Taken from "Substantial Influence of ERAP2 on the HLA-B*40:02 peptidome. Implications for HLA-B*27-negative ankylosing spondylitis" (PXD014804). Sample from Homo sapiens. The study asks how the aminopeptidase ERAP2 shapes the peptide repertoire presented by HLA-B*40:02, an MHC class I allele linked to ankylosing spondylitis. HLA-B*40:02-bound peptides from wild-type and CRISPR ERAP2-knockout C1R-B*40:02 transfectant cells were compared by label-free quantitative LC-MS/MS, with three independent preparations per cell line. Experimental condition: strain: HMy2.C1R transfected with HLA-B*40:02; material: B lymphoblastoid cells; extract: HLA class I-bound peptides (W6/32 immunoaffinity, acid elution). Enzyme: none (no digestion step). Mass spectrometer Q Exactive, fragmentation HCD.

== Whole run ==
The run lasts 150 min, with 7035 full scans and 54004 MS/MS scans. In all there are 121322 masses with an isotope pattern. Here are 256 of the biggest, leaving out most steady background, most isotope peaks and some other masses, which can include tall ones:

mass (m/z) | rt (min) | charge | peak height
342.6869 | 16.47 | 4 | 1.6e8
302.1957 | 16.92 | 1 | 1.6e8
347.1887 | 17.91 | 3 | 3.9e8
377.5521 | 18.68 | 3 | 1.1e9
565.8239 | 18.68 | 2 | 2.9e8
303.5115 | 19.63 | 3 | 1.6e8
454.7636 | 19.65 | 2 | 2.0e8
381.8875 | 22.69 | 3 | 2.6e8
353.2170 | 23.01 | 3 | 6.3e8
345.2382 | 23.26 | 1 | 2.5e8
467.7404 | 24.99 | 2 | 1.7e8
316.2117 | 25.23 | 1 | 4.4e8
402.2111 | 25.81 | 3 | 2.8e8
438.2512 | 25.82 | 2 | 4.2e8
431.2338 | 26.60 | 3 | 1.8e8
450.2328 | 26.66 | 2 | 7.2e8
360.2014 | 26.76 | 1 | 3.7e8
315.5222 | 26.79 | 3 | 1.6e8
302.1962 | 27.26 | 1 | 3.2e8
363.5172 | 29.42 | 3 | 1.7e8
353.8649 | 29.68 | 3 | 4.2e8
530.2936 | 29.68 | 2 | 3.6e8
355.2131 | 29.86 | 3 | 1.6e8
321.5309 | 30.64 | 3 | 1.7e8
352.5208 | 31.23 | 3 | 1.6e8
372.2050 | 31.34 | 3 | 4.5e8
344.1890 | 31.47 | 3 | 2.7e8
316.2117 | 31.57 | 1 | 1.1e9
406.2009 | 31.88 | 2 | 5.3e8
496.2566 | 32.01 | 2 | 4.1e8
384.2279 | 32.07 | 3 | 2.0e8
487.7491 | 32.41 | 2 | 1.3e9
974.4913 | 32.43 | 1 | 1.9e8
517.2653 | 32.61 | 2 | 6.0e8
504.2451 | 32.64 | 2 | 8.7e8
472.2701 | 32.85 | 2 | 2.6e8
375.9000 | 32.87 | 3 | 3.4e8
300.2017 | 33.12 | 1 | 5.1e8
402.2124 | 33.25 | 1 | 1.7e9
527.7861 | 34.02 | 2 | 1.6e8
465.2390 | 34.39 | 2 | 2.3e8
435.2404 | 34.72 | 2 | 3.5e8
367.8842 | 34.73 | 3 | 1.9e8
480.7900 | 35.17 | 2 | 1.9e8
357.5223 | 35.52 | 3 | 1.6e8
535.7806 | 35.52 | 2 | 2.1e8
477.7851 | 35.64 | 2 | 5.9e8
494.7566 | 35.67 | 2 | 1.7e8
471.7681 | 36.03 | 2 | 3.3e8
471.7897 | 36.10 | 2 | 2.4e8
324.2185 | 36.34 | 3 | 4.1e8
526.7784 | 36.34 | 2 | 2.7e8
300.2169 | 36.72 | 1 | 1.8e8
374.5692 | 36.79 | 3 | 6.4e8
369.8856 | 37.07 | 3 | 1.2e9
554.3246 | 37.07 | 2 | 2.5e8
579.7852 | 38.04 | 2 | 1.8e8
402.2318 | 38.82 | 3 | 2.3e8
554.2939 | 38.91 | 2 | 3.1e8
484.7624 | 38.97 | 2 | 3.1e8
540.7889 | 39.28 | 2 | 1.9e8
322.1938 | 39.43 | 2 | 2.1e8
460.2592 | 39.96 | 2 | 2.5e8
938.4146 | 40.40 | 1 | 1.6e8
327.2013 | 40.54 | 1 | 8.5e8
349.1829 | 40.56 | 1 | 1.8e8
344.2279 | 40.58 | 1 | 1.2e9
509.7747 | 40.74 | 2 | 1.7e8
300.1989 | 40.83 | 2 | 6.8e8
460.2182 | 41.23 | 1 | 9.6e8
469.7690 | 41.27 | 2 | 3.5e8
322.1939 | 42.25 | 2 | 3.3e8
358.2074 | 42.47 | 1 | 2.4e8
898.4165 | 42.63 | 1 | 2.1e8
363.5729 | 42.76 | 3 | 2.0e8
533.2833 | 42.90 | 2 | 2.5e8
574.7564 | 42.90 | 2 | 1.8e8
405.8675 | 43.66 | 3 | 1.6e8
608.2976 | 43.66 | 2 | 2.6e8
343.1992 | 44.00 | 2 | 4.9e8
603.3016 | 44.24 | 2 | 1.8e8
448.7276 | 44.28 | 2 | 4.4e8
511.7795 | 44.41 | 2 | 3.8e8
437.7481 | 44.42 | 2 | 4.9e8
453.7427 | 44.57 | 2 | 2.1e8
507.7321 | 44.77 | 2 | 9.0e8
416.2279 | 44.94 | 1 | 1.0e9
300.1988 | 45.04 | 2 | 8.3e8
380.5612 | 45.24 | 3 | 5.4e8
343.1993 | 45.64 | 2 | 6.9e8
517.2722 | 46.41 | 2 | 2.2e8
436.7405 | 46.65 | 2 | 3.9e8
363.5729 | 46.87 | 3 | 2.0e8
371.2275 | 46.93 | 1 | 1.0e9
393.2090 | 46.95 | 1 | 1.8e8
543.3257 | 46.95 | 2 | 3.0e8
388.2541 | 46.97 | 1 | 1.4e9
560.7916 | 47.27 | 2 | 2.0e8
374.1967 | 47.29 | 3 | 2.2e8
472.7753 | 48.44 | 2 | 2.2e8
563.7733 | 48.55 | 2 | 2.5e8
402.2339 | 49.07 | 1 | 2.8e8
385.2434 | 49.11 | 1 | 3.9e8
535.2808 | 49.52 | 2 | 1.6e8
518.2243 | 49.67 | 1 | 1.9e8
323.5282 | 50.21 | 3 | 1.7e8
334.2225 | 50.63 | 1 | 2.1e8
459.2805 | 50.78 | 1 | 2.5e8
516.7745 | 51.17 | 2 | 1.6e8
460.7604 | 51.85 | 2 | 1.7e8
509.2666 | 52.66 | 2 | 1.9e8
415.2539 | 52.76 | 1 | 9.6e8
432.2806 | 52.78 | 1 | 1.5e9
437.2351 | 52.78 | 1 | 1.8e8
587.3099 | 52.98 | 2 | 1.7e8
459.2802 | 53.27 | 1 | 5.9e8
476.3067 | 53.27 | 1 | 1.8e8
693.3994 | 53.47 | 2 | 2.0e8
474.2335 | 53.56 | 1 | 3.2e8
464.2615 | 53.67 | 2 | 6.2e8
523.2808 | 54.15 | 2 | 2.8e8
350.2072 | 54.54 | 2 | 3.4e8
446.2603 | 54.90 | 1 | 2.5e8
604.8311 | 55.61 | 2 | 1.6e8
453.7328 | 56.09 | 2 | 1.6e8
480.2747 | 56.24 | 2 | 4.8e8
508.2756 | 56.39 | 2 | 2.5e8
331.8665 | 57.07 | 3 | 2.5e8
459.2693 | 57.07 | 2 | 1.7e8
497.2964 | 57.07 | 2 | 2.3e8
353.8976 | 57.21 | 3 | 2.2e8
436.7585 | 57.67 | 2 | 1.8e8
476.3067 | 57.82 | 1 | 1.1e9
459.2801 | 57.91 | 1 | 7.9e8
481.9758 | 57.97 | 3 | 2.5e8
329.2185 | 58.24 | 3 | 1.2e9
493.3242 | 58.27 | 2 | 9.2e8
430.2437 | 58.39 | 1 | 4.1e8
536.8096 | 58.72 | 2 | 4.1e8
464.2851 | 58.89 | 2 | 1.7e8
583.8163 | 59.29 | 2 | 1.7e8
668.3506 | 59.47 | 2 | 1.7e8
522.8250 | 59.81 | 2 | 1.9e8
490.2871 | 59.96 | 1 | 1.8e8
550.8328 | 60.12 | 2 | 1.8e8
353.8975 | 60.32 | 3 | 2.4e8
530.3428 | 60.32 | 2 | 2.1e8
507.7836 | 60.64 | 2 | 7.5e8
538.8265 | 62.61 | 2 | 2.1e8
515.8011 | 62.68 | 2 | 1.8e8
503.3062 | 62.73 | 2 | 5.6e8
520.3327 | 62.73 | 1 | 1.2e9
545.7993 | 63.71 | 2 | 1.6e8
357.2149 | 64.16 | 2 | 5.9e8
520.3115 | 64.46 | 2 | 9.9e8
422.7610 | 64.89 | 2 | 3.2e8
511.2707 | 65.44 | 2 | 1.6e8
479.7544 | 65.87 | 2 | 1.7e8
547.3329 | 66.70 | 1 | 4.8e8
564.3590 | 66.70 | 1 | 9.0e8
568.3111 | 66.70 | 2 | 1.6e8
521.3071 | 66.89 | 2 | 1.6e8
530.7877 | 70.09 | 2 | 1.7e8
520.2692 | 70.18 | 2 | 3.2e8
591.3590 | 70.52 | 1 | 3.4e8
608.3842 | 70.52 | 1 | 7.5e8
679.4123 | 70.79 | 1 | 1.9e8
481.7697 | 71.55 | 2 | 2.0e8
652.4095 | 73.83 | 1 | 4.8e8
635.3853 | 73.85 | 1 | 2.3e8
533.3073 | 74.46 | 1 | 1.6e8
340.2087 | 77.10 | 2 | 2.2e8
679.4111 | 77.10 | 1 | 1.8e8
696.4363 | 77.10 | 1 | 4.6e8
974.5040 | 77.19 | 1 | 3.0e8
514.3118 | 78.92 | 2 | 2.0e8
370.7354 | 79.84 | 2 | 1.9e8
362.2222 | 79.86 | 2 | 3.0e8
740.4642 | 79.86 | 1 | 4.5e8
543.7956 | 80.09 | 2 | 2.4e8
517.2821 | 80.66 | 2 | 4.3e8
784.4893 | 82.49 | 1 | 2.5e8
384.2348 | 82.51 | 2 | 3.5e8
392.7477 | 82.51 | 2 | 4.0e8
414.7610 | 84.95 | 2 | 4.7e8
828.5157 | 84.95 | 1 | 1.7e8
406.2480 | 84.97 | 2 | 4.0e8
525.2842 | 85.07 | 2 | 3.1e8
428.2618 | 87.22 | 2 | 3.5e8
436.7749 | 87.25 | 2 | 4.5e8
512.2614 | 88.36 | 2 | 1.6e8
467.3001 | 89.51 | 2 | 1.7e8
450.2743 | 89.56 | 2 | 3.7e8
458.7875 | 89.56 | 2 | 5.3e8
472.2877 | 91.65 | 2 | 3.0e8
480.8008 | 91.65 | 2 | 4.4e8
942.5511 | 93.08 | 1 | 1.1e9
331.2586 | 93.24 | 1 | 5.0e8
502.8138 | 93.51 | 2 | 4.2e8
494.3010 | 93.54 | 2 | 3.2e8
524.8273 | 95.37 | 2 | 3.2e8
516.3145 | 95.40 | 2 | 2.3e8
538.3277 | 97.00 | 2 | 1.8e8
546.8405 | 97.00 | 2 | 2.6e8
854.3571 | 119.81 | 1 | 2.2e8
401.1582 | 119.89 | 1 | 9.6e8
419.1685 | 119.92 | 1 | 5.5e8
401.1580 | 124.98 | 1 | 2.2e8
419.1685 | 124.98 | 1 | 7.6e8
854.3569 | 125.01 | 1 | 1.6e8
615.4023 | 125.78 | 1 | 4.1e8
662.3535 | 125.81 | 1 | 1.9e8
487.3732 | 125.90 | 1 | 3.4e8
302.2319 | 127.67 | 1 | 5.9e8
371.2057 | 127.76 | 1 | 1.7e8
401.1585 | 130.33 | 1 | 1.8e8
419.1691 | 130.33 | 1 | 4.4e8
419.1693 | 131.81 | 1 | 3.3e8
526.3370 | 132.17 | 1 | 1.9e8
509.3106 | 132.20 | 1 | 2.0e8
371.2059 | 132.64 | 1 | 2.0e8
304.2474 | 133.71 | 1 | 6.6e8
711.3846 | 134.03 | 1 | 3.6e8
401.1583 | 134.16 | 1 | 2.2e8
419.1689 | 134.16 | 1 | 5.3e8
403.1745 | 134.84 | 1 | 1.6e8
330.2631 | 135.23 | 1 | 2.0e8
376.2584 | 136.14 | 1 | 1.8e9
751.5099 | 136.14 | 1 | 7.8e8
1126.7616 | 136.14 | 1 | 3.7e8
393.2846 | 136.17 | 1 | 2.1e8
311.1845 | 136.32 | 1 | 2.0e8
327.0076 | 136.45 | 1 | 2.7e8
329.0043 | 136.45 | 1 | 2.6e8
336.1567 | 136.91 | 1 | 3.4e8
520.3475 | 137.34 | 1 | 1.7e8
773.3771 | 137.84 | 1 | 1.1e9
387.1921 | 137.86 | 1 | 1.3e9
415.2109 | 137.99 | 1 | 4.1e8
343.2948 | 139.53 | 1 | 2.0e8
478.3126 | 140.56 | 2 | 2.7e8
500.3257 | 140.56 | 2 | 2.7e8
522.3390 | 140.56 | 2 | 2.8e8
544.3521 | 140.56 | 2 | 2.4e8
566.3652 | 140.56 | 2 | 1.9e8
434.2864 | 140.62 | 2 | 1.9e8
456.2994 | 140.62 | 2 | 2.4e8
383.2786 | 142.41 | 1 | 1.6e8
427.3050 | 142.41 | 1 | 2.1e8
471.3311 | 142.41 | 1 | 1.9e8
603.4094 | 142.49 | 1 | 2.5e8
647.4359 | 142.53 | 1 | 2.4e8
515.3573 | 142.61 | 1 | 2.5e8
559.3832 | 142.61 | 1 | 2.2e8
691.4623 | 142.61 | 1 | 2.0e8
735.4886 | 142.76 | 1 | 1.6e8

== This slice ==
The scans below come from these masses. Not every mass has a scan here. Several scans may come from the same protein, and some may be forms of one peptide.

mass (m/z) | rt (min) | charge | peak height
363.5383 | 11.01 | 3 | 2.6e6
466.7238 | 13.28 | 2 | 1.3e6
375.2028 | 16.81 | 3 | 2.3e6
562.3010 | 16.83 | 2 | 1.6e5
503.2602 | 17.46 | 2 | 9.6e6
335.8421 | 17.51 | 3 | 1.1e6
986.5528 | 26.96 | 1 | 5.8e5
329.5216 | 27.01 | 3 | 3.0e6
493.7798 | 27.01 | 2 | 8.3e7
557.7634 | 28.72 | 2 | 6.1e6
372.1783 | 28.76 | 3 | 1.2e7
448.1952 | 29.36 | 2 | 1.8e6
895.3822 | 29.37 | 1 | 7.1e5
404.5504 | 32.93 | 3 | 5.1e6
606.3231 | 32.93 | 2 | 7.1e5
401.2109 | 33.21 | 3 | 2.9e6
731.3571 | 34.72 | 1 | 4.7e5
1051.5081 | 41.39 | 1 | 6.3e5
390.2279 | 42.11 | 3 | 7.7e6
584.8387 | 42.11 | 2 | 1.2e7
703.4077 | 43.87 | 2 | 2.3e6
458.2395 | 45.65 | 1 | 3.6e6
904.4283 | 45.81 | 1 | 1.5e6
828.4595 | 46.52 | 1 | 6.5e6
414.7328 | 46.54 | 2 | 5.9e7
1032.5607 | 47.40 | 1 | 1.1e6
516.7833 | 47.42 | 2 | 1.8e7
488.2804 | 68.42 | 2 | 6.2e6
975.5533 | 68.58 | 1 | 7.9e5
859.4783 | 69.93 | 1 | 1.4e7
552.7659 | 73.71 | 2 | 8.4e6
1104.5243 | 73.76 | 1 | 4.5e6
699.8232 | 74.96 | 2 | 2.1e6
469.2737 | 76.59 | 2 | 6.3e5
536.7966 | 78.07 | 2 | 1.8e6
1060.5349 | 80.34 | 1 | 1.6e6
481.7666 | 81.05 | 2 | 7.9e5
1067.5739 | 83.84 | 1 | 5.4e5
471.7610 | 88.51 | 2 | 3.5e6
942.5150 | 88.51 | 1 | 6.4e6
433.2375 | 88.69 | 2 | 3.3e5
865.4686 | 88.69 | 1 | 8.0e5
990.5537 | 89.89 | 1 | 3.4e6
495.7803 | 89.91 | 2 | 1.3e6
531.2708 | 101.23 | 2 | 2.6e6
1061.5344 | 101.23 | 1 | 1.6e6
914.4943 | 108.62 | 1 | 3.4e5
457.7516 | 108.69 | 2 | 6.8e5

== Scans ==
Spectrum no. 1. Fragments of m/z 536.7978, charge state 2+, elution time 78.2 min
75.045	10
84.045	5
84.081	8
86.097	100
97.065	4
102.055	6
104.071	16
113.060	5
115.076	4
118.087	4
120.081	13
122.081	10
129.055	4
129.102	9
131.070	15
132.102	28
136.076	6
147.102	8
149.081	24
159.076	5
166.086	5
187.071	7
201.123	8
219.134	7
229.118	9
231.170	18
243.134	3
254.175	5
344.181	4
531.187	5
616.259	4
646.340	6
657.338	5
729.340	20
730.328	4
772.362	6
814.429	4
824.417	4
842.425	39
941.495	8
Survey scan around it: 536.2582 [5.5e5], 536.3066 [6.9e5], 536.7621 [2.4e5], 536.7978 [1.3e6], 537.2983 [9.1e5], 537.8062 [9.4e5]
Leading candidate: KEQDDLLVL (prob. 0.99)
Fragment ions: 132.102 y1 | 231.170 y2 | 616.259 b5 | 729.340 b6 | 842.425 b7 | 941.495 b8 | 824.417 b7-H2O | 814.429 a7 | 201.123 internal-DL-CO | 229.118 internal-DL | 84.045 imm. E-H2O | 84.081 imm. K-NH3 | 86.097 imm. L/I | 102.055 imm. E

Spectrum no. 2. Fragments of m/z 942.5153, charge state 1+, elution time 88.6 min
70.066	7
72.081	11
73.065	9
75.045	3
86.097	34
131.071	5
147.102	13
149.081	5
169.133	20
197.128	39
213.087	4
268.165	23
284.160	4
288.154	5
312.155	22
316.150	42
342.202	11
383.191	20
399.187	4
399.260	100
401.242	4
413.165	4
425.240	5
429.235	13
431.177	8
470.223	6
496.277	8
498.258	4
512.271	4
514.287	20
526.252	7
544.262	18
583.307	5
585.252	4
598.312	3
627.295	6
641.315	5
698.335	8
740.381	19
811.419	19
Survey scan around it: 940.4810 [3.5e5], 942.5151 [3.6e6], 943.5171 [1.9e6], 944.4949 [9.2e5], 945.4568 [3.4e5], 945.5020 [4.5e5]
Leading candidate: SDIIDPVAL (prob. 0.99)
Fragment ions: 399.260 y4 | 514.287 y5 | 316.150 b3 | 429.235 b4 | 544.262 b5 | 641.315 b6 | 740.381 b7 | 811.419 b8 | 496.277 y5-H2O | 526.252 b5-H2O | 288.154 a3 | 401.242 a4 | 169.133 internal-PV-CO | 197.128 internal-PV | 213.087 internal-DP | 268.165 internal-PVA | 312.155 internal-DPV | 342.202 internal-DII | 383.191 internal-DPVA | 425.240 internal-IDPV | 70.066 imm. P | 72.081 imm. V | 86.097 imm. L/I

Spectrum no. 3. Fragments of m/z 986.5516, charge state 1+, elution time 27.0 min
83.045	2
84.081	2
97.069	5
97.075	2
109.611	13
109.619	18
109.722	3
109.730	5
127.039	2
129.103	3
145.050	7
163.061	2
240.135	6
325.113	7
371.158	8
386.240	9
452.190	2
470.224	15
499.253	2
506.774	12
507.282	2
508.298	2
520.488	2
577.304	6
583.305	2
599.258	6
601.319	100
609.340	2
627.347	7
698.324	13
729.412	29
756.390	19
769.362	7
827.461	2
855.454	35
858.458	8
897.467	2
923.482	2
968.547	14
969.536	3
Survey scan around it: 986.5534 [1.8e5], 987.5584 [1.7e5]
Leading candidate: KEKPGSEVL (prob. 0.99)
Fragment ions: 601.319 y6 | 729.412 y7 | 858.458 y8 | 386.240 b3 | 627.347 b6 | 756.390 b7 | 855.454 b8 | 583.305 y6-H2O | 609.340 b6-H2O | 827.461 a8 | 968.547 precursor-H2O | 371.158 internal-PGSE | 470.224 internal-PGSEV | 84.081 imm. K-NH3

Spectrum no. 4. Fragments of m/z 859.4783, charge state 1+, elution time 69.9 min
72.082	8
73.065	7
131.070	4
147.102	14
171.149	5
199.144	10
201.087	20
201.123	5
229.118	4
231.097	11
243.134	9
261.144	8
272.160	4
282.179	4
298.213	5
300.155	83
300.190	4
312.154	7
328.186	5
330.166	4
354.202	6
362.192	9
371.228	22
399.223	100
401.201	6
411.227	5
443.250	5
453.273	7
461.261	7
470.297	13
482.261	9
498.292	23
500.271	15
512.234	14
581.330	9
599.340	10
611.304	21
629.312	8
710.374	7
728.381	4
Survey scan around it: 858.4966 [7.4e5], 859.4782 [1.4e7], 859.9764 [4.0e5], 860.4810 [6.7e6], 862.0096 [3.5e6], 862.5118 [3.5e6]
Leading candidate: AEVVVTEI (prob. 0.99)
Fragment ions: 261.144 y2 | 362.192 y3 | 461.261 y4 | 201.087 b2 | 300.155 b3 | 399.223 b4 | 498.292 b5 | 599.340 b6 | 728.381 b7 | 243.134 y2-H2O | 443.250 y4-H2O | 581.330 b6-H2O | 710.374 b7-H2O | 272.160 a3 | 371.228 a4 | 470.297 a5 | 171.149 internal-VV-CO | 199.144 internal-VV | 201.123 internal-VT | 229.118 internal-EV | 231.097 internal-TE | 282.179 internal-VVT-H2O | 298.213 internal-VVV | 300.190 internal-VVT | 312.154 internal-VTE-H2O | 328.186 internal-EVV | 330.166 internal-VTE | 72.082 imm. V

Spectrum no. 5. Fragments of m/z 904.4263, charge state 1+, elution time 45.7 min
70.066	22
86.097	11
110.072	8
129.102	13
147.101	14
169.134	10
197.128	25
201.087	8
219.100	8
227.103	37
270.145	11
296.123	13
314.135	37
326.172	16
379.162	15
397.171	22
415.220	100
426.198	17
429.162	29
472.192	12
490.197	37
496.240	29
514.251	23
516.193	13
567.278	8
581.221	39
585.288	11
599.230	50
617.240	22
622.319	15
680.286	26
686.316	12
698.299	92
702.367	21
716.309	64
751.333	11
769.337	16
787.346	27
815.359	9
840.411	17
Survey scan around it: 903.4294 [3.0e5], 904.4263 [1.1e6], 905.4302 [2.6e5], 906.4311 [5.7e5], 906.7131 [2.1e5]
Leading candidate: SDPESTVAV (prob. 0.99)
Fragment ions: 702.367 y7 | 429.162 b4 | 516.193 b5 | 617.240 b6 | 716.309 b7 | 787.346 b8 | 599.230 b6-H2O | 698.299 b7-H2O | 769.337 b8-H2O | 296.123 internal-PES-H2O | 314.135 internal-PES | 514.251 internal-PESTV | 585.288 internal-PESTVA | 70.066 imm. P

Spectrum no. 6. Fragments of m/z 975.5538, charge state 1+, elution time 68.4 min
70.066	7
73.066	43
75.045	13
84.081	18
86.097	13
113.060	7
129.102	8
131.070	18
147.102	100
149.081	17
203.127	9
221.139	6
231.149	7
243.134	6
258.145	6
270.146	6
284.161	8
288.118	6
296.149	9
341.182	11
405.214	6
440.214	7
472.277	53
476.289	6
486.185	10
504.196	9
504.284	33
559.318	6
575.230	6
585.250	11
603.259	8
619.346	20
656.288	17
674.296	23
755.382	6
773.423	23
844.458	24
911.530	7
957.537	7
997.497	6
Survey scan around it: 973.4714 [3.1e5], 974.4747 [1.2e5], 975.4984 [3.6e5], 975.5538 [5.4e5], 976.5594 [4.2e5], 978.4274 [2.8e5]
Leading candidate: KEVFPTAAL (prob. 0.99)
Fragment ions: 472.277 y5 | 619.346 y6 | 258.145 b2 | 504.284 b4 | 773.423 b7 | 844.458 b8 | 476.289 a4 | 957.537 precursor-H2O | 270.146 internal-PTA | 341.182 internal-PTAA | 70.066 imm. P | 84.081 imm. K-NH3 | 86.097 imm. L/I

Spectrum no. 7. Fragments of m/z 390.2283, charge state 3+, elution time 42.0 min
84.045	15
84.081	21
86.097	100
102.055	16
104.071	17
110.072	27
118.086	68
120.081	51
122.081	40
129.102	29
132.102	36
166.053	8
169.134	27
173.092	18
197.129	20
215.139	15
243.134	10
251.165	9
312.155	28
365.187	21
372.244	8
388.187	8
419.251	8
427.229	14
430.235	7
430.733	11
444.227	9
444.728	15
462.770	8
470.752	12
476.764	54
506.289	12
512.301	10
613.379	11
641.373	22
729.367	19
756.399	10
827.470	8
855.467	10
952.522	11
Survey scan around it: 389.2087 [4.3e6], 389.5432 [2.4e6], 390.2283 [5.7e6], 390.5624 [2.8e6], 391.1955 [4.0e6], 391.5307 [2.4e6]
Leading candidate: REKQVPVDVV (prob. 0.90)
Fragment ions: 118.086 y1 | 641.373 b5 | 419.251 b7²⁺ | 952.522 b8 | 476.764 b8²⁺ | 613.379 a5 | 84.045 imm. E-H2O | 84.081 imm. K-NH3 | 102.055 imm. E

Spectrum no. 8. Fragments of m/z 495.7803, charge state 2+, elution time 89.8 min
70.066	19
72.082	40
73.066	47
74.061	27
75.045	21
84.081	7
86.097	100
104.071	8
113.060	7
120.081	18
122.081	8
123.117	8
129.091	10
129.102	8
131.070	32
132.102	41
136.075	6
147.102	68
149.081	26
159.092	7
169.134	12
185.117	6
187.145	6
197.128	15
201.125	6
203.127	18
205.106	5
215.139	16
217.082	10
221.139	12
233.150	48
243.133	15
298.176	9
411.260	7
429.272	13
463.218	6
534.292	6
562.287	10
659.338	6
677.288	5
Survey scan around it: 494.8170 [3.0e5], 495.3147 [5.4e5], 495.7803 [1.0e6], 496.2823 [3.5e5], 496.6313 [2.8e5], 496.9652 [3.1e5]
Leading candidate: LEYGVPVTL (prob. 0.99)
Fragment ions: 132.102 y1 | 233.150 y2 | 429.272 y4 | 243.133 b2 | 463.218 b4 | 562.287 b5 | 659.338 b6 | 411.260 y4-H2O | 215.139 a2 | 534.292 a5 | 169.134 internal-VP-CO | 197.128 internal-VP | 201.125 internal-VT | 298.176 internal-PVT | 70.066 imm. P | 72.082 imm. V | 74.061 imm. T | 86.097 imm. L/I | 136.075 imm. Y

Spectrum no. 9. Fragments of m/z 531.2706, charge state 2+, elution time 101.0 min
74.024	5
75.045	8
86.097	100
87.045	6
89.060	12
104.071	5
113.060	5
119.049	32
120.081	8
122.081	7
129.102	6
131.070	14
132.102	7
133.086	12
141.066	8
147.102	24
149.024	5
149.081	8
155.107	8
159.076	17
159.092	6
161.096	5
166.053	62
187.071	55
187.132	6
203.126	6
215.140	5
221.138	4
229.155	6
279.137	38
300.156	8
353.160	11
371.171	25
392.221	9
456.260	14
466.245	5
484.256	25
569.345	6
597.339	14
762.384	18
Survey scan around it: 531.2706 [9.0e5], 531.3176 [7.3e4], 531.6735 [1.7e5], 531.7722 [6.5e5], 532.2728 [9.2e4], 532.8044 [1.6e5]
Leading candidate: GELPSWILM(ox) (prob. 0.99)
Fragment ions: 166.053 y1 | 279.137 y2 | 392.221 y3 | 762.384 y6 | 187.071 b2 | 300.156 b3 | 215.140 y2-CH4SO | 159.076 a2 | 353.160 internal-PSW-H2O | 371.171 internal-PSW | 484.256 internal-LPSW | 597.339 internal-PSWIL | 86.097 imm. L/I | 159.092 imm. W

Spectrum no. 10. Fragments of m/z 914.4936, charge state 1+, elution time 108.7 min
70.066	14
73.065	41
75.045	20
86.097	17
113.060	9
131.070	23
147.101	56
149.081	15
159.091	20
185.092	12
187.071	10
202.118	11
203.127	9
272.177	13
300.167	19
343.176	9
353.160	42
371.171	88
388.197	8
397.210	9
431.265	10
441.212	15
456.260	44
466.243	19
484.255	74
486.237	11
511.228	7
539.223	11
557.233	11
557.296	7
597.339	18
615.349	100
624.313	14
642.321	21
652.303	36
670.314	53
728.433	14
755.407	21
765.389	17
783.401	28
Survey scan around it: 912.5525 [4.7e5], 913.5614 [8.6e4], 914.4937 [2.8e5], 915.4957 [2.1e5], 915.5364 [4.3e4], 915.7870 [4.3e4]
Leading candidate: GELPSWIL (prob. 0.90)
Fragment ions: 431.265 y3 | 615.349 y5 | 728.433 y6 | 187.071 b2 | 397.210 b4 | 670.314 b6 | 783.401 b7 | 597.339 y5-H2O | 652.303 b6-H2O | 765.389 b7-H2O | 642.321 a6 | 755.407 a7 | 353.160 internal-PSW-H2O | 371.171 internal-PSW | 484.255 internal-LPSW | 70.066 imm. P | 86.097 imm. L/I | 159.091 imm. W

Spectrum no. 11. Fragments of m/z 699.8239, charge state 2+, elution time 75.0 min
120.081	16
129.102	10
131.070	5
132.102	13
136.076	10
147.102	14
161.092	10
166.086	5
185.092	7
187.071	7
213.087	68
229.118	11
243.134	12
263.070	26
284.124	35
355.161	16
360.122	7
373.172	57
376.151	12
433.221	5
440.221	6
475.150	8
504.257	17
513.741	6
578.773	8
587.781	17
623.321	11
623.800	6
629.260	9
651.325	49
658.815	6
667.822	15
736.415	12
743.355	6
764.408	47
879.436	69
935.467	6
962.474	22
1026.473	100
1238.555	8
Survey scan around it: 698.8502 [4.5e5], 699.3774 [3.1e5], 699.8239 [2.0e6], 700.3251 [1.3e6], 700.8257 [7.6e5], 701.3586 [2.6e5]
Leading candidate: REFAFIDM(ox)PDAA (prob. 0.99)
Fragment ions: 161.092 y2 | 373.172 y4 | 433.221 b3 | 504.257 b4 | 651.325 b5 | 764.408 b6 | 879.436 b7 | 440.221 b7²⁺ | 1026.473 b8 | 513.741 b8²⁺ | 1238.555 b10 | 355.161 y4-H2O | 962.474 b8-CH4SO | 736.415 a6 | 667.822 precursor-CH4SO²⁺ | 185.092 internal-PD-CO | 187.071 internal-DA | 213.087 internal-PD | 229.118 internal-ID | 263.070 internal-DM(ox) | 284.124 internal-PDA | 360.122 internal-DM(ox)P | 376.151 internal-IDM(ox) | 475.150 internal-DM(ox)PD | 120.081 imm. F

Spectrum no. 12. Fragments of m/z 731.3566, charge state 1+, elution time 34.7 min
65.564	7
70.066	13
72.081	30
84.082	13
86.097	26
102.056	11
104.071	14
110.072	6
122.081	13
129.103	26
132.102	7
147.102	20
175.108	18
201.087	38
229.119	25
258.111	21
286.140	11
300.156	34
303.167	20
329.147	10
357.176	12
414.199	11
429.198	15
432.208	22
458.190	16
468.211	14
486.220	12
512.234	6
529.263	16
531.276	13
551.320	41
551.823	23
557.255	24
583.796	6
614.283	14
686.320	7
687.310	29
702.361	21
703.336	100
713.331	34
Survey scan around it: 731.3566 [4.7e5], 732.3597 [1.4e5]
Leading candidate: AEVEGAGV (prob. 0.99)
Fragment ions: 175.108 y2 | 303.167 y4 | 432.208 y5 | 531.276 y6 | 201.087 b2 | 300.156 b3 | 429.198 b4 | 486.220 b5 | 557.255 b6 | 614.283 b7 | 414.199 y5-H2O | 468.211 b5-H2O | 529.263 a6 | 258.111 internal-EGA | 286.140 internal-VEG | 357.176 internal-VEGA | 72.081 imm. V | 102.056 imm. E

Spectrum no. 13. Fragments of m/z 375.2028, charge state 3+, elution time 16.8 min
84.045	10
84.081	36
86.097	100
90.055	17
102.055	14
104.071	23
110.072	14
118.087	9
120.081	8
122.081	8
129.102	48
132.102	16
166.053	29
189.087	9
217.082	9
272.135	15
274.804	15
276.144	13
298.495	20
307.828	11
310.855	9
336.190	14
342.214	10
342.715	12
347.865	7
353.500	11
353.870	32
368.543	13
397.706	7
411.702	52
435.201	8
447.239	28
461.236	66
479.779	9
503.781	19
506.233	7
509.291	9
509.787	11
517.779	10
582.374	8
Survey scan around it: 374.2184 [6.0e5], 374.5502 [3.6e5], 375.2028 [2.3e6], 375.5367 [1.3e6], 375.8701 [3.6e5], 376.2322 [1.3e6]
Leading candidate: RDYAKKPVM(ox) (prob. 0.90)
Fragment ions: 166.053 y1 | 272.135 b2 | 435.201 b3 | 506.233 b4 | 479.779 b8²⁺ | 102.055 y1-CH4SO | 353.870 precursor-CH4SO³⁺ | 84.081 imm. K-NH3

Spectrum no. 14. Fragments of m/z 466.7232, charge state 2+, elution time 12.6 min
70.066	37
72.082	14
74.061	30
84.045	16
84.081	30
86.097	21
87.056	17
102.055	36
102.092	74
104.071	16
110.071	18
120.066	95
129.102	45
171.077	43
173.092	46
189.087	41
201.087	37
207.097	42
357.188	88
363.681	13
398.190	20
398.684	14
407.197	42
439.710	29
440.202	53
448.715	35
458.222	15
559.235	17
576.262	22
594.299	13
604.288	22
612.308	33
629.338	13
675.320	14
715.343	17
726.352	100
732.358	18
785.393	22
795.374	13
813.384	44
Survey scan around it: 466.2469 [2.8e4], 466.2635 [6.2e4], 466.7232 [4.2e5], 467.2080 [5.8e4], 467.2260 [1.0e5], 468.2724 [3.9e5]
Leading candidate: AERPGTNST (prob. 0.90)
Fragment ions: 120.066 y1 | 207.097 y2 | 576.262 y6 | 732.358 y7 | 201.087 b2 | 357.188 b3 | 612.308 b6 | 726.352 b7 | 363.681 b7²⁺ | 813.384 b8 | 407.197 b8²⁺ | 102.055 y1-H2O | 189.087 y2-H2O | 559.235 y6-NH3 | 715.343 y7-NH3 | 594.299 b6-H2O | 795.374 b8-H2O | 398.190 b8-H2O²⁺ | 398.684 b8-NH3²⁺ | 173.092 a2 | 785.393 a8 | 70.066 imm. P | 74.061 imm. T | 84.045 imm. E-H2O | 87.056 imm. N

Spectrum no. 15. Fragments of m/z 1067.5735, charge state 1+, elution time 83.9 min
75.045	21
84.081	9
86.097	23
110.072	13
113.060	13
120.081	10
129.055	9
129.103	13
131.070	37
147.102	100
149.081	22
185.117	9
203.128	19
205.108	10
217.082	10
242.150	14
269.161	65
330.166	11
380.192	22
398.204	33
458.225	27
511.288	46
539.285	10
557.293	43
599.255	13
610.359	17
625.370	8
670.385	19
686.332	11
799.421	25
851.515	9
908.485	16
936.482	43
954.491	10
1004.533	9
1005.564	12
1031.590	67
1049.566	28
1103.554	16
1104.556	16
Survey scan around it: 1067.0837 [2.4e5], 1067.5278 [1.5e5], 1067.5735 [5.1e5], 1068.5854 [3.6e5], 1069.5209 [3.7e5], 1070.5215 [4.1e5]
Leading candidate: SEIQVLEHL (prob. 0.99)
Fragment ions: 269.161 y2 | 398.204 y3 | 511.288 y4 | 610.359 y5 | 217.082 b2 | 330.166 b3 | 458.225 b4 | 557.293 b5 | 670.385 b6 | 799.421 b7 | 936.482 b8 | 380.192 y3-H2O | 539.285 b5-H2O | 908.485 a8 | 1049.566 precursor-H2O | 242.150 internal-IQ | 86.097 imm. L/I | 110.072 imm. H

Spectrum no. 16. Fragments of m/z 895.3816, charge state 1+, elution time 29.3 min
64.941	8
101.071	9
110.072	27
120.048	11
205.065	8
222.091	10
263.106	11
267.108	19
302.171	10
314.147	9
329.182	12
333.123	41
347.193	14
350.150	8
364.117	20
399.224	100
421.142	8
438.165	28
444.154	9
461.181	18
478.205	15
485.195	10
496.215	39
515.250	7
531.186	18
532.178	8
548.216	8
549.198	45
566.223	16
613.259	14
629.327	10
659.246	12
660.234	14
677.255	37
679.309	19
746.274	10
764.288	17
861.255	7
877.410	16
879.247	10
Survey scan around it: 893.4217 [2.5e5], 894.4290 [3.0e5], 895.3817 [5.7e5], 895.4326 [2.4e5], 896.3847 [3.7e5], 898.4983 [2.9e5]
Leading candidate: SEM(ox)GQQSL (prob. 0.99)
Fragment ions: 347.193 y3 | 679.309 y6 | 364.117 b3 | 421.142 b4 | 549.198 b5 | 677.255 b6 | 764.288 b7 | 329.182 y3-H2O | 515.250 y5-NH3 | 531.186 b5-H2O | 613.259 b6-CH4SO | 659.246 b6-H2O | 660.234 b6-NH3 | 746.274 b7-H2O | 314.147 internal-GQQ | 333.123 internal-M(ox)GQ | 461.181 internal-M(ox)GQQ | 101.071 imm. Q

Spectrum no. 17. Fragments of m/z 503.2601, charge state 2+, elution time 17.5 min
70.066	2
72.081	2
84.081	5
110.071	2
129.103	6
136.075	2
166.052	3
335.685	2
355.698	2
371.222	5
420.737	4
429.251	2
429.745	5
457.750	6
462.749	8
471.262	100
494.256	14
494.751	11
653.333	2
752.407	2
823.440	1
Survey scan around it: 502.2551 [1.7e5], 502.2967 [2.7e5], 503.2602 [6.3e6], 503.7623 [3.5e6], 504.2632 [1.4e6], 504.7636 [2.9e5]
Leading candidate: REVERVAM(ox) (prob. 0.90)
Fragment ions: 166.052 y1 | 335.685 b5²⁺ | 420.737 b7²⁺ | 653.333 b5-NH3 | 752.407 b6-NH3 | 823.440 b7-NH3 | 471.262 precursor-CH4SO²⁺ | 494.256 precursor-H2O²⁺ | 494.751 precursor-NH3²⁺ | 72.081 imm. V

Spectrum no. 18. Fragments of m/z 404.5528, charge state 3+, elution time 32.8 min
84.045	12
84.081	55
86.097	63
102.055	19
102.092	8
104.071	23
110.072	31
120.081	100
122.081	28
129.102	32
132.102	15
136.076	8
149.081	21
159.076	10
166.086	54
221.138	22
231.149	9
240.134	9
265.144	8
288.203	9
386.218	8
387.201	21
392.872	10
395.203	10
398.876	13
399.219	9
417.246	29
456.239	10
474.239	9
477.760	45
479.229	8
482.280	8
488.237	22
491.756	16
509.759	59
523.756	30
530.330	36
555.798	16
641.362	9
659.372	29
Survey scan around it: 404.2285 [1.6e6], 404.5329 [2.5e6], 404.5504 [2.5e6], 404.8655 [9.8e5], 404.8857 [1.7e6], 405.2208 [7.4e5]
Leading candidate: KEHSAELERL (prob. 0.99)
Fragment ions: 132.102 y1 | 288.203 y2 | 417.246 y3 | 530.330 y4 | 659.372 y5 | 395.203 b3 | 641.362 y5-H2O | 240.134 b2-H2O | 398.876 precursor-NH3³⁺ | 84.045 imm. E-H2O | 84.081 imm. K-NH3 | 86.097 imm. L/I | 102.055 imm. E | 110.072 imm. H

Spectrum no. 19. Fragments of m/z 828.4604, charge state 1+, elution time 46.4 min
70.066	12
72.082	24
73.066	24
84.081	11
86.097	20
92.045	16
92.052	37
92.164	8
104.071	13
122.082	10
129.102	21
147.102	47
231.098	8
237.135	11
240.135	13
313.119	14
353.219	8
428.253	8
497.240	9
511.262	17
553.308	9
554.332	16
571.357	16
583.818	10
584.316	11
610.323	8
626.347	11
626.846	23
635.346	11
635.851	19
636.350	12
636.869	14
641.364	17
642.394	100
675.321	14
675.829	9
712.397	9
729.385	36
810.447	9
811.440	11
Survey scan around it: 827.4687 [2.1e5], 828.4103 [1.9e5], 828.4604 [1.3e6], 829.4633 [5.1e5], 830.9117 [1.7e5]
Leading candidate: GEAPRISV (prob. 0.90)
Fragment ions: 571.357 y5 | 642.394 y6 | 511.262 b5 | 554.332 y5-NH3 | 810.447 precursor-H2O | 811.440 precursor-NH3 | 70.066 imm. P | 72.082 imm. V | 86.097 imm. L/I

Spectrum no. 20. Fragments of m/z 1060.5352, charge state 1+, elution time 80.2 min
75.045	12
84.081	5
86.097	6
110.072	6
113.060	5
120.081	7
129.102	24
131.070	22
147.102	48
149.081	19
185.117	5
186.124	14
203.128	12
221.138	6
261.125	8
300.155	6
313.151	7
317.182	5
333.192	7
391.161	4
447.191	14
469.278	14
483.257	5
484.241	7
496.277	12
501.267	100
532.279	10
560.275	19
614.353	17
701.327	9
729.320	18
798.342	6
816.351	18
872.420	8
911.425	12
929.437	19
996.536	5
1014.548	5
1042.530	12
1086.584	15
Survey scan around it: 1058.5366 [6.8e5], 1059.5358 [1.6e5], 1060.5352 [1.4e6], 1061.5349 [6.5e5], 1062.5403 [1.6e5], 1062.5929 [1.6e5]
Leading candidate: GELM(ox)LPSQGL (prob. 0.99)
Fragment ions: 317.182 y3 | 501.267 y5 | 614.353 y6 | 300.155 b3 | 447.191 b4 | 560.275 b5 | 872.420 b8 | 929.437 b9 | 483.257 y5-H2O | 484.241 y5-NH3 | 496.277 b5-CH4SO | 911.425 b9-H2O | 532.279 a5 | 996.536 precursor-CH4SO | 1042.530 precursor-H2O | 261.125 internal-LM(ox) | 313.151 internal-PSQ | 86.097 imm. L/I

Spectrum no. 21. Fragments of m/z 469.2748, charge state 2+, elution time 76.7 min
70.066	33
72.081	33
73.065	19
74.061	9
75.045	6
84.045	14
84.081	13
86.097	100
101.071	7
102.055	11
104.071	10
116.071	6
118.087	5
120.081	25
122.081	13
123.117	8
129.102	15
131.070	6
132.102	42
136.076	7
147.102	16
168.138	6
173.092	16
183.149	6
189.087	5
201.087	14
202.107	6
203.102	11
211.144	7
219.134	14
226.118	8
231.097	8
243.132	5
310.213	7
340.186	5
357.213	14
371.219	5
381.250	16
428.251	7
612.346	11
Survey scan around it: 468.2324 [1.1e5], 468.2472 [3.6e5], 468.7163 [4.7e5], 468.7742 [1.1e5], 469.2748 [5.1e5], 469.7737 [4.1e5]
Leading candidate: AEPLVAPQL (prob. 0.90)
Fragment ions: 132.102 y1 | 357.213 y3 | 428.251 y4 | 201.087 b2 | 243.132 y2-NH3 | 340.186 y3-NH3 | 173.092 a2 | 183.149 internal-PL-CO | 211.144 internal-PL | 226.118 internal-PQ | 310.213 internal-PLV | 381.250 internal-PLVA | 70.066 imm. P | 72.081 imm. V | 84.045 imm. E-H2O | 86.097 imm. L/I | 101.071 imm. Q | 102.055 imm. E

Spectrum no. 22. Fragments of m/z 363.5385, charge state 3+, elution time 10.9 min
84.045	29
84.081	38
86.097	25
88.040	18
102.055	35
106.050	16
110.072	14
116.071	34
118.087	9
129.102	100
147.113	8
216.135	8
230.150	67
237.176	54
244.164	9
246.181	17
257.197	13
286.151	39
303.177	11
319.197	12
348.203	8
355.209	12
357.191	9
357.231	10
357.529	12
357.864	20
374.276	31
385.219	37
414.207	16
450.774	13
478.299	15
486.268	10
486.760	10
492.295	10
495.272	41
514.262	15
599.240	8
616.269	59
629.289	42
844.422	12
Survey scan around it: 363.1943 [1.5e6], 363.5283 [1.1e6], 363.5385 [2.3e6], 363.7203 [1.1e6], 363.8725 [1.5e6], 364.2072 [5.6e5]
Leading candidate: REQSDVKKV (prob. 0.90)
Fragment ions: 118.087 y1 | 246.181 y2 | 374.276 y3 | 237.176 y4²⁺ | 286.151 b2 | 414.207 b3 | 616.269 b5 | 486.268 b8²⁺ | 599.240 b5-NH3 | 357.864 precursor-NH3³⁺ | 84.045 imm. E-H2O | 84.081 imm. K-NH3 | 88.040 imm. D | 102.055 imm. E
Probably co-isolated: REVEDSKKP (3+), giving 116.071 y1 | 244.164 y2 | 385.219 b3 | 514.262 b4 | 629.289 b5 | 844.422 b7

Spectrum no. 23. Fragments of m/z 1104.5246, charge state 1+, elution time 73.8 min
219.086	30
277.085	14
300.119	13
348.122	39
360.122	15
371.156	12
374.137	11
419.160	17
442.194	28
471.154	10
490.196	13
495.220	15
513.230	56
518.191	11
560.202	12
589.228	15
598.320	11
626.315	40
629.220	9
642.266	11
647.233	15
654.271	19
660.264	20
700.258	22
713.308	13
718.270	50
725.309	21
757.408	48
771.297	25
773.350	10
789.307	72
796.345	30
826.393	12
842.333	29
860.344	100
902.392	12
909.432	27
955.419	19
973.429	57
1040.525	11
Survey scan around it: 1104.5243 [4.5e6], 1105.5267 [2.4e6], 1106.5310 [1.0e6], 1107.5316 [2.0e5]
Leading candidate: AEM(ox)PDSAAALL (prob. 0.99)
Fragment ions: 757.408 y8 | 348.122 b3 | 560.202 b5 | 647.233 b6 | 718.270 b7 | 789.307 b8 | 860.344 b9 | 973.429 b10 | 629.220 b6-H2O | 654.271 b7-CH4SO | 700.258 b7-H2O | 725.309 b8-CH4SO | 771.297 b8-H2O | 796.345 b9-CH4SO | 842.333 b9-H2O | 909.432 b10-CH4SO | 955.419 b10-H2O | 1040.525 precursor-CH4SO | 277.085 internal-EM(ox) | 300.119 internal-PDS | 360.122 internal-M(ox)PD | 371.156 internal-PDSA | 374.137 internal-EM(ox)P | 442.194 internal-PDSAA | 513.230 internal-PDSAAA

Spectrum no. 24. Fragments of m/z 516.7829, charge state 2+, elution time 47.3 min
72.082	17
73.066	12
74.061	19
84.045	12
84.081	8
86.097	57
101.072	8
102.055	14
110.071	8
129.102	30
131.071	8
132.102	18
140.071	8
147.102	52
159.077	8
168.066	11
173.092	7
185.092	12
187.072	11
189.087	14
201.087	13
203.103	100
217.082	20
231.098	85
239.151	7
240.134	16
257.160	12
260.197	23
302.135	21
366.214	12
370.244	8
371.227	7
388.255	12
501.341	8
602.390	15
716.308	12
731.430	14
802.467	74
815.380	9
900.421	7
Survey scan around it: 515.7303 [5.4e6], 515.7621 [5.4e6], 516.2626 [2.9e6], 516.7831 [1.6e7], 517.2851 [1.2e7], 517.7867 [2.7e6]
Leading candidate: TEAETIQKL (prob. 0.99)
Fragment ions: 132.102 y1 | 260.197 y2 | 388.255 y3 | 501.341 y4 | 602.390 y5 | 731.430 y6 | 802.467 y7 | 231.098 b2 | 302.135 b3 | 370.244 y3-H2O | 371.227 y3-NH3 | 74.061 a1 | 203.103 a2 | 173.092 internal-EA-CO | 201.087 internal-EA | 257.160 internal-QK | 84.045 imm. E-H2O | 84.081 imm. K-NH3 | 86.097 imm. L/I | 101.072 imm. Q | 102.055 imm. E

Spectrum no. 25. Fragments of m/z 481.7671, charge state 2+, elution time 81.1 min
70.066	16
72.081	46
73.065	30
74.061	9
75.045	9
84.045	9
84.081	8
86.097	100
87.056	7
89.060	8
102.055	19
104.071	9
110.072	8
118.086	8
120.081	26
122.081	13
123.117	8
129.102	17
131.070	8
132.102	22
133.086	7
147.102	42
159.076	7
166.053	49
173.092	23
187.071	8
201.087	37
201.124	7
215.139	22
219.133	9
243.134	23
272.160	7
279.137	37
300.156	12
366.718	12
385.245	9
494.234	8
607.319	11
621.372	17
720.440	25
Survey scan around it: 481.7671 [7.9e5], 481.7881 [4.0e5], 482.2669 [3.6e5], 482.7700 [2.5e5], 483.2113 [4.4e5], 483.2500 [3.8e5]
Leading candidate: AEVLTAVLM(ox) (prob. 0.98)
Fragment ions: 166.053 y1 | 279.137 y2 | 201.087 b2 | 300.156 b3 | 215.139 y2-CH4SO | 385.245 y4-CH4SO | 173.092 a2 | 272.160 a3 | 72.081 imm. V | 74.061 imm. T | 84.045 imm. E-H2O | 86.097 imm. L/I | 102.055 imm. E

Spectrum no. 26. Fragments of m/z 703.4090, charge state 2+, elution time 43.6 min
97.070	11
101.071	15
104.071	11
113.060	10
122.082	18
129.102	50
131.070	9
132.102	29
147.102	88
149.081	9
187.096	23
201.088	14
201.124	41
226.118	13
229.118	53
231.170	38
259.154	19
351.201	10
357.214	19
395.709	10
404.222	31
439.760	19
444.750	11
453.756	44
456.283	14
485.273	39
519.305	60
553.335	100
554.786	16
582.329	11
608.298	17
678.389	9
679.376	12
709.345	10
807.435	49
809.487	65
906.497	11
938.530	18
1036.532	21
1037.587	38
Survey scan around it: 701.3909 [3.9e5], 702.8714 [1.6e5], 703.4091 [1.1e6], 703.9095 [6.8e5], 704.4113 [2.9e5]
Leading candidate: unidentified

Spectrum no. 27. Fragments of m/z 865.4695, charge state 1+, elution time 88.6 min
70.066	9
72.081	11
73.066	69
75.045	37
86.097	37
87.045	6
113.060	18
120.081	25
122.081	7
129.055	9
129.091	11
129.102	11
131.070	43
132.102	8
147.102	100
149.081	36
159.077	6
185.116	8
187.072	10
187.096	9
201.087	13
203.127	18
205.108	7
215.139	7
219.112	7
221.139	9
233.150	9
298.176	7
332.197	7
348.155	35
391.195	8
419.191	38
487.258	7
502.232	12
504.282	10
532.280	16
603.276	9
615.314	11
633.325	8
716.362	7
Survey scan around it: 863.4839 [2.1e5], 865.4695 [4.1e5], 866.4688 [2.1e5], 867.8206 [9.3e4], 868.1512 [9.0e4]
Leading candidate: AEFALTTI (prob. 0.95)
Fragment ions: 132.102 y1 | 233.150 y2 | 201.087 b2 | 348.155 b3 | 419.191 b4 | 532.280 b5 | 633.325 b6 | 215.139 y2-H2O | 615.314 b6-H2O | 716.362 b7-H2O | 391.195 a4 | 504.282 a5 | 332.197 internal-FAL | 86.097 imm. L/I | 120.081 imm. F

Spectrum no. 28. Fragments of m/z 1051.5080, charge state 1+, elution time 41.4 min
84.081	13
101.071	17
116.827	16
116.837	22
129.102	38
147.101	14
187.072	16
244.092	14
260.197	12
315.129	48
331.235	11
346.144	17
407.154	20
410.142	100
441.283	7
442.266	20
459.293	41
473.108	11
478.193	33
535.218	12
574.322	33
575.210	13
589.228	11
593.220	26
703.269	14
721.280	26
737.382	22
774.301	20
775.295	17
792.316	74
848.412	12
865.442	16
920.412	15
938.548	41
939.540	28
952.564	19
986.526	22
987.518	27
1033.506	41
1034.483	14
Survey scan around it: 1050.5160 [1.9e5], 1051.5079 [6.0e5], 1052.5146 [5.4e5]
Leading candidate: GEQYDQAKL (prob. 0.99)
Fragment ions: 260.197 y2 | 331.235 y3 | 459.293 y4 | 574.322 y5 | 737.382 y6 | 865.442 y7 | 187.072 b2 | 315.129 b3 | 478.193 b4 | 593.220 b5 | 721.280 b6 | 792.316 b7 | 920.412 b8 | 441.283 y4-H2O | 442.266 y4-NH3 | 848.412 y7-NH3 | 575.210 b5-H2O | 703.269 b6-H2O | 774.301 b7-H2O | 775.295 b7-NH3 | 1033.506 precursor-H2O | 1034.483 precursor-NH3 | 244.092 internal-DQ | 407.154 internal-QYD | 535.218 internal-QYDQ | 84.081 imm. K-NH3 | 101.071 imm. Q

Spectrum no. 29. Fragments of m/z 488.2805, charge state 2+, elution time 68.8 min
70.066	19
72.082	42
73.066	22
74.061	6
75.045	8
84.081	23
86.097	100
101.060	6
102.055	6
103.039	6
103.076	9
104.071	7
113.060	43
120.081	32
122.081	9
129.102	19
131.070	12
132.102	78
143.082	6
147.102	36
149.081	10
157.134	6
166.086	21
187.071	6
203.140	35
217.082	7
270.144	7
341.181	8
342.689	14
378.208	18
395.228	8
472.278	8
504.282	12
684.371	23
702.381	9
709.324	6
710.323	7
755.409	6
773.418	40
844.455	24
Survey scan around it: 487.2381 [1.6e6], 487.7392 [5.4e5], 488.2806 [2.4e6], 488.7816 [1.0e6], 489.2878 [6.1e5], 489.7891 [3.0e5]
Same neutral mass as scan 6, in a different charge state and at about the same time. The peaks in common include that scan's b4, b7, b8 and y5.
Leading candidate: KEVFPTAAL (prob. 0.99)
Fragment ions: 132.102 y1 | 203.140 y2 | 472.278 y5 | 504.282 b4 | 702.381 b6 | 773.418 b7 | 844.455 b8 | 684.371 b6-H2O | 342.689 b6-H2O²⁺ | 755.409 b7-H2O | 378.208 b7-H2O²⁺ | 143.082 internal-AA | 270.144 internal-PTA | 341.181 internal-PTAA | 70.066 imm. P | 72.082 imm. V | 74.061 imm. T | 84.081 imm. K-NH3 | 86.097 imm. L/I | 102.055 imm. E | 120.081 imm. F

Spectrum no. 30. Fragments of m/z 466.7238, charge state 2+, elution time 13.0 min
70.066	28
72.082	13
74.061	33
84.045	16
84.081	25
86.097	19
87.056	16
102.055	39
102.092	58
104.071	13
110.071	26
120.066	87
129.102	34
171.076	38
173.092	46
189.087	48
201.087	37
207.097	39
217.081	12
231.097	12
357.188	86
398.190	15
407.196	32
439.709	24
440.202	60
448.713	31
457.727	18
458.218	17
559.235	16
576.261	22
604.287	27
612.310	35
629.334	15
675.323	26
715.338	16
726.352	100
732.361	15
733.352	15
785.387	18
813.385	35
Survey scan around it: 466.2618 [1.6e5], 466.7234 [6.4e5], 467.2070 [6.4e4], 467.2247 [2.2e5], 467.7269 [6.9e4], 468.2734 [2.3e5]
Same precursor as scan 14 and at about the same time. Shared peaks include that scan's b6, b7, b8, b8²⁺, y1, y2, y6 and y7.
Leading candidate: AERPGTNST (prob. 0.99)
Fragment ions: 120.066 y1 | 207.097 y2 | 576.261 y6 | 732.361 y7 | 201.087 b2 | 357.188 b3 | 612.310 b6 | 726.352 b7 | 813.385 b8 | 407.196 b8²⁺ | 102.055 y1-H2O | 189.087 y2-H2O | 559.235 y6-NH3 | 715.338 y7-NH3 | 398.190 b8-H2O²⁺ | 173.092 a2 | 785.387 a8 | 70.066 imm. P | 74.061 imm. T | 84.045 imm. E-H2O | 87.056 imm. N

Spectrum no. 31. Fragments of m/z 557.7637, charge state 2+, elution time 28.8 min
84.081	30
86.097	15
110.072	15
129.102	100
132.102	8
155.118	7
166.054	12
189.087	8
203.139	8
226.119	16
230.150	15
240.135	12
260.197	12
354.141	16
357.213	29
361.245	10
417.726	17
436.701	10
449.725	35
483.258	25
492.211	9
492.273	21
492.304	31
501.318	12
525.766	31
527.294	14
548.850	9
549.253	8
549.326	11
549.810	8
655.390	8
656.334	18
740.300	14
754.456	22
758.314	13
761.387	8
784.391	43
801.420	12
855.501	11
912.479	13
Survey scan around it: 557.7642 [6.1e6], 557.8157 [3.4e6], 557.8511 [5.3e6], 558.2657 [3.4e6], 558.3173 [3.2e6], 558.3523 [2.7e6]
Leading candidate: SEHM(ox)KEPQL (prob. 0.99)
Fragment ions: 132.102 y1 | 357.213 y3 | 761.387 y6 | 449.725 y7²⁺ | 354.141 b3 | 758.314 b6 | 492.211 b8²⁺ | 417.726 y7-CH4SO²⁺ | 740.300 b6-H2O | 189.087 a2 | 525.766 precursor-CH4SO²⁺ | 549.253 precursor-NH3²⁺ | 483.258 internal-KEPQ | 84.081 imm. K-NH3 | 86.097 imm. L/I | 110.072 imm. H
Probably co-isolated: REIQKVTKL (2+), giving 260.197 y2 | 361.245 y3 | 527.294 b4 | 655.390 b5 | 754.456 b6 | 855.501 b7

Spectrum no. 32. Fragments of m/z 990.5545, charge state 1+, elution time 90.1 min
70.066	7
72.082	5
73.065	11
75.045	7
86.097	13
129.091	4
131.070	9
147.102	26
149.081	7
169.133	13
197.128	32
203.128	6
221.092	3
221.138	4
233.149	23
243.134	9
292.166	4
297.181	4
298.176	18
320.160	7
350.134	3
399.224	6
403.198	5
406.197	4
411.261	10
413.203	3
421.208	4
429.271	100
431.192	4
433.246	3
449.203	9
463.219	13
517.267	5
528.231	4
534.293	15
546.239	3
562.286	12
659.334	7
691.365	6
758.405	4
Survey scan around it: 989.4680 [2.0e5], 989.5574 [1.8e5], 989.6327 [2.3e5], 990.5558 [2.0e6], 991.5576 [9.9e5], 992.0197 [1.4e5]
Same neutral mass as scan 8, at another charge and at about the same time. Recurring here: that scan's b2, b4, b5, b6, y2 and y4.
Leading candidate: LEYGVPVTL (prob. 0.99)
Fragment ions: 233.149 y2 | 429.271 y4 | 243.134 b2 | 406.197 b3 | 463.219 b4 | 562.286 b5 | 659.334 b6 | 758.405 b7 | 411.261 y4-H2O | 534.293 a5 | 169.133 internal-VP-CO | 197.128 internal-VP | 221.092 internal-YG | 298.176 internal-PVT | 320.160 internal-YGV | 350.134 internal-EYG | 449.203 internal-EYGV | 70.066 imm. P | 72.082 imm. V | 86.097 imm. L/I

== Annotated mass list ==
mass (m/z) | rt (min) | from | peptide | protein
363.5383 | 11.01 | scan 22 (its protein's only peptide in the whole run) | REQSDVKKV | FYTTD1 (rests on one peptide)
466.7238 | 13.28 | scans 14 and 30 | AERPGTNST | TRIM28
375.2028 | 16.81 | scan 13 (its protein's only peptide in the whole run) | RDYAKKPVM(ox) | MRPL54 (rests on one peptide)
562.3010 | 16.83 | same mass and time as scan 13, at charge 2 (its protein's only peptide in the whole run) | RDYAKKPVM(ox) | MRPL54 (rests on one peptide)
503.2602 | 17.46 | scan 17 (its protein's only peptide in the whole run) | REVERVAM(ox) | TRAF2 (rests on one peptide)
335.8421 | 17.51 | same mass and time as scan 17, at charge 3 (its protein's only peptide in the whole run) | REVERVAM(ox) | TRAF2 (rests on one peptide)
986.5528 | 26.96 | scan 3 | KEKPGSEVL | RIF1
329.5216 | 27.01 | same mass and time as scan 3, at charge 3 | KEKPGSEVL | RIF1
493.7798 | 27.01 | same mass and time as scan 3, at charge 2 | KEKPGSEVL | RIF1
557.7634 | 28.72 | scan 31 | SEHM(ox)KEPQL | CEP164
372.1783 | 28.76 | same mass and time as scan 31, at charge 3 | SEHM(ox)KEPQL | CEP164
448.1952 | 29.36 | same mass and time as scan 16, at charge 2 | SEM(ox)GQQSL | SF3A2
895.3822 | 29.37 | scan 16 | SEM(ox)GQQSL | SF3A2
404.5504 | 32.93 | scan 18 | KEHSAELERL | CEP164
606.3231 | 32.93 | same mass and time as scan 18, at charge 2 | KEHSAELERL | CEP164
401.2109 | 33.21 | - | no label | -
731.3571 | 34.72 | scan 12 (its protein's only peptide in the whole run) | AEVEGAGV | ARRDC1 (rests on one peptide)
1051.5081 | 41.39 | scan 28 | GEQYDQAKL | CNOT1
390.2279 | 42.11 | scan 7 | REKQVPVDVV | EIF3B
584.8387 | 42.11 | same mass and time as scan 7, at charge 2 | REKQVPVDVV | EIF3B
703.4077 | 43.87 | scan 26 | no label | -
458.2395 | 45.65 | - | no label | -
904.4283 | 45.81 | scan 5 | SDPESTVAV | CIAO2B
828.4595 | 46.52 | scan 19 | GEAPRISV | EIF3B
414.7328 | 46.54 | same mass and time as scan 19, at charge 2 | GEAPRISV | EIF3B
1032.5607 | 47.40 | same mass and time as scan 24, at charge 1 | TEAETIQKL | USO1
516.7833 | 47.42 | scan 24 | TEAETIQKL | USO1
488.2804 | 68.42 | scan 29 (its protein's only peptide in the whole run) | KEVFPTAAL | PUDP (rests on one peptide)
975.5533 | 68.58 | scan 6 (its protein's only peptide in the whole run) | KEVFPTAAL | PUDP (rests on one peptide)
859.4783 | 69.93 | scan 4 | AEVVVTEI | HSPD1
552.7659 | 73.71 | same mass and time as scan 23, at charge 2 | AEM(ox)PDSAAALL | GSDME
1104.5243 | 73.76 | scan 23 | AEM(ox)PDSAAALL | GSDME
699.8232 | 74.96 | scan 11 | REFAFIDM(ox)PDAA | GSDME
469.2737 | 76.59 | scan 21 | AEPLVAPQL | GNL2
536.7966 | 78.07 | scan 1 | KEQDDLLVL | USO1
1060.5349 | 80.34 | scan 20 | GELM(ox)LPSQGL | CEP164
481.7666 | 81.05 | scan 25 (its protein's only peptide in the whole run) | AEVLTAVLM(ox) | NIBAN3 (rests on one peptide)
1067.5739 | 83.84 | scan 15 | SEIQVLEHL | CLK1 (or a close relative)
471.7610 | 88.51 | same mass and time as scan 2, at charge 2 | SDIIDPVAL | RIF1
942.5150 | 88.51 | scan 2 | SDIIDPVAL | RIF1
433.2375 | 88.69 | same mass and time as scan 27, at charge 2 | AEFALTTI | BTAF1
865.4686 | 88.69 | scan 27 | AEFALTTI | BTAF1
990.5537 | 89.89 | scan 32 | LEYGVPVTL | PGD
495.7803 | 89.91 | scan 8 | LEYGVPVTL | PGD
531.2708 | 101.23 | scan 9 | GELPSWILM(ox) | ATP5MF
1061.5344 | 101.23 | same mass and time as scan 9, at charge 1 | GELPSWILM(ox) | ATP5MF
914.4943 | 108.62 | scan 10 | GELPSWIL | ATP5MF
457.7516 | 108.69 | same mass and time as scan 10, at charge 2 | GELPSWIL | ATP5MF

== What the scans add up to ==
- Scans 1 and 24: 2 peptides of General vesicular transport factor p115 (USO1, O60763). These scans cover residues 18-26 and 904-912 of its 962 residues.
- Scans 2 and 3: 2 peptides of Telomere-associated protein RIF1 (RIF1, Q5UIP0). These scans cover residues 519-527 and 2401-2409 of its 2472 residues.
- Scans 7 and 19: 2 peptides of Eukaryotic translation initiation factor 3 subunit B (EIF3B, P55884). These scans cover residues 550-559 and 582-589 of its 814 residues.
- Scans 9 and 10: 2 peptides of ATP synthase F(0) complex subunit f, mitochondrial (ATP5MF, P56134). These scans cover residues 24-32 of its 94 residues.
- Scans 11 and 23: 2 peptides of Gasdermin-E (GSDME, O60443). These scans cover residues 261-272 and 394-404 of its 496 residues.
- Scans 18, 20 and 31: 3 peptides of Centrosomal protein of 164 kDa (CEP164, Q9UPV0). These scans cover residues 180-189, 389-397 and 768-777 of its 1460 residues.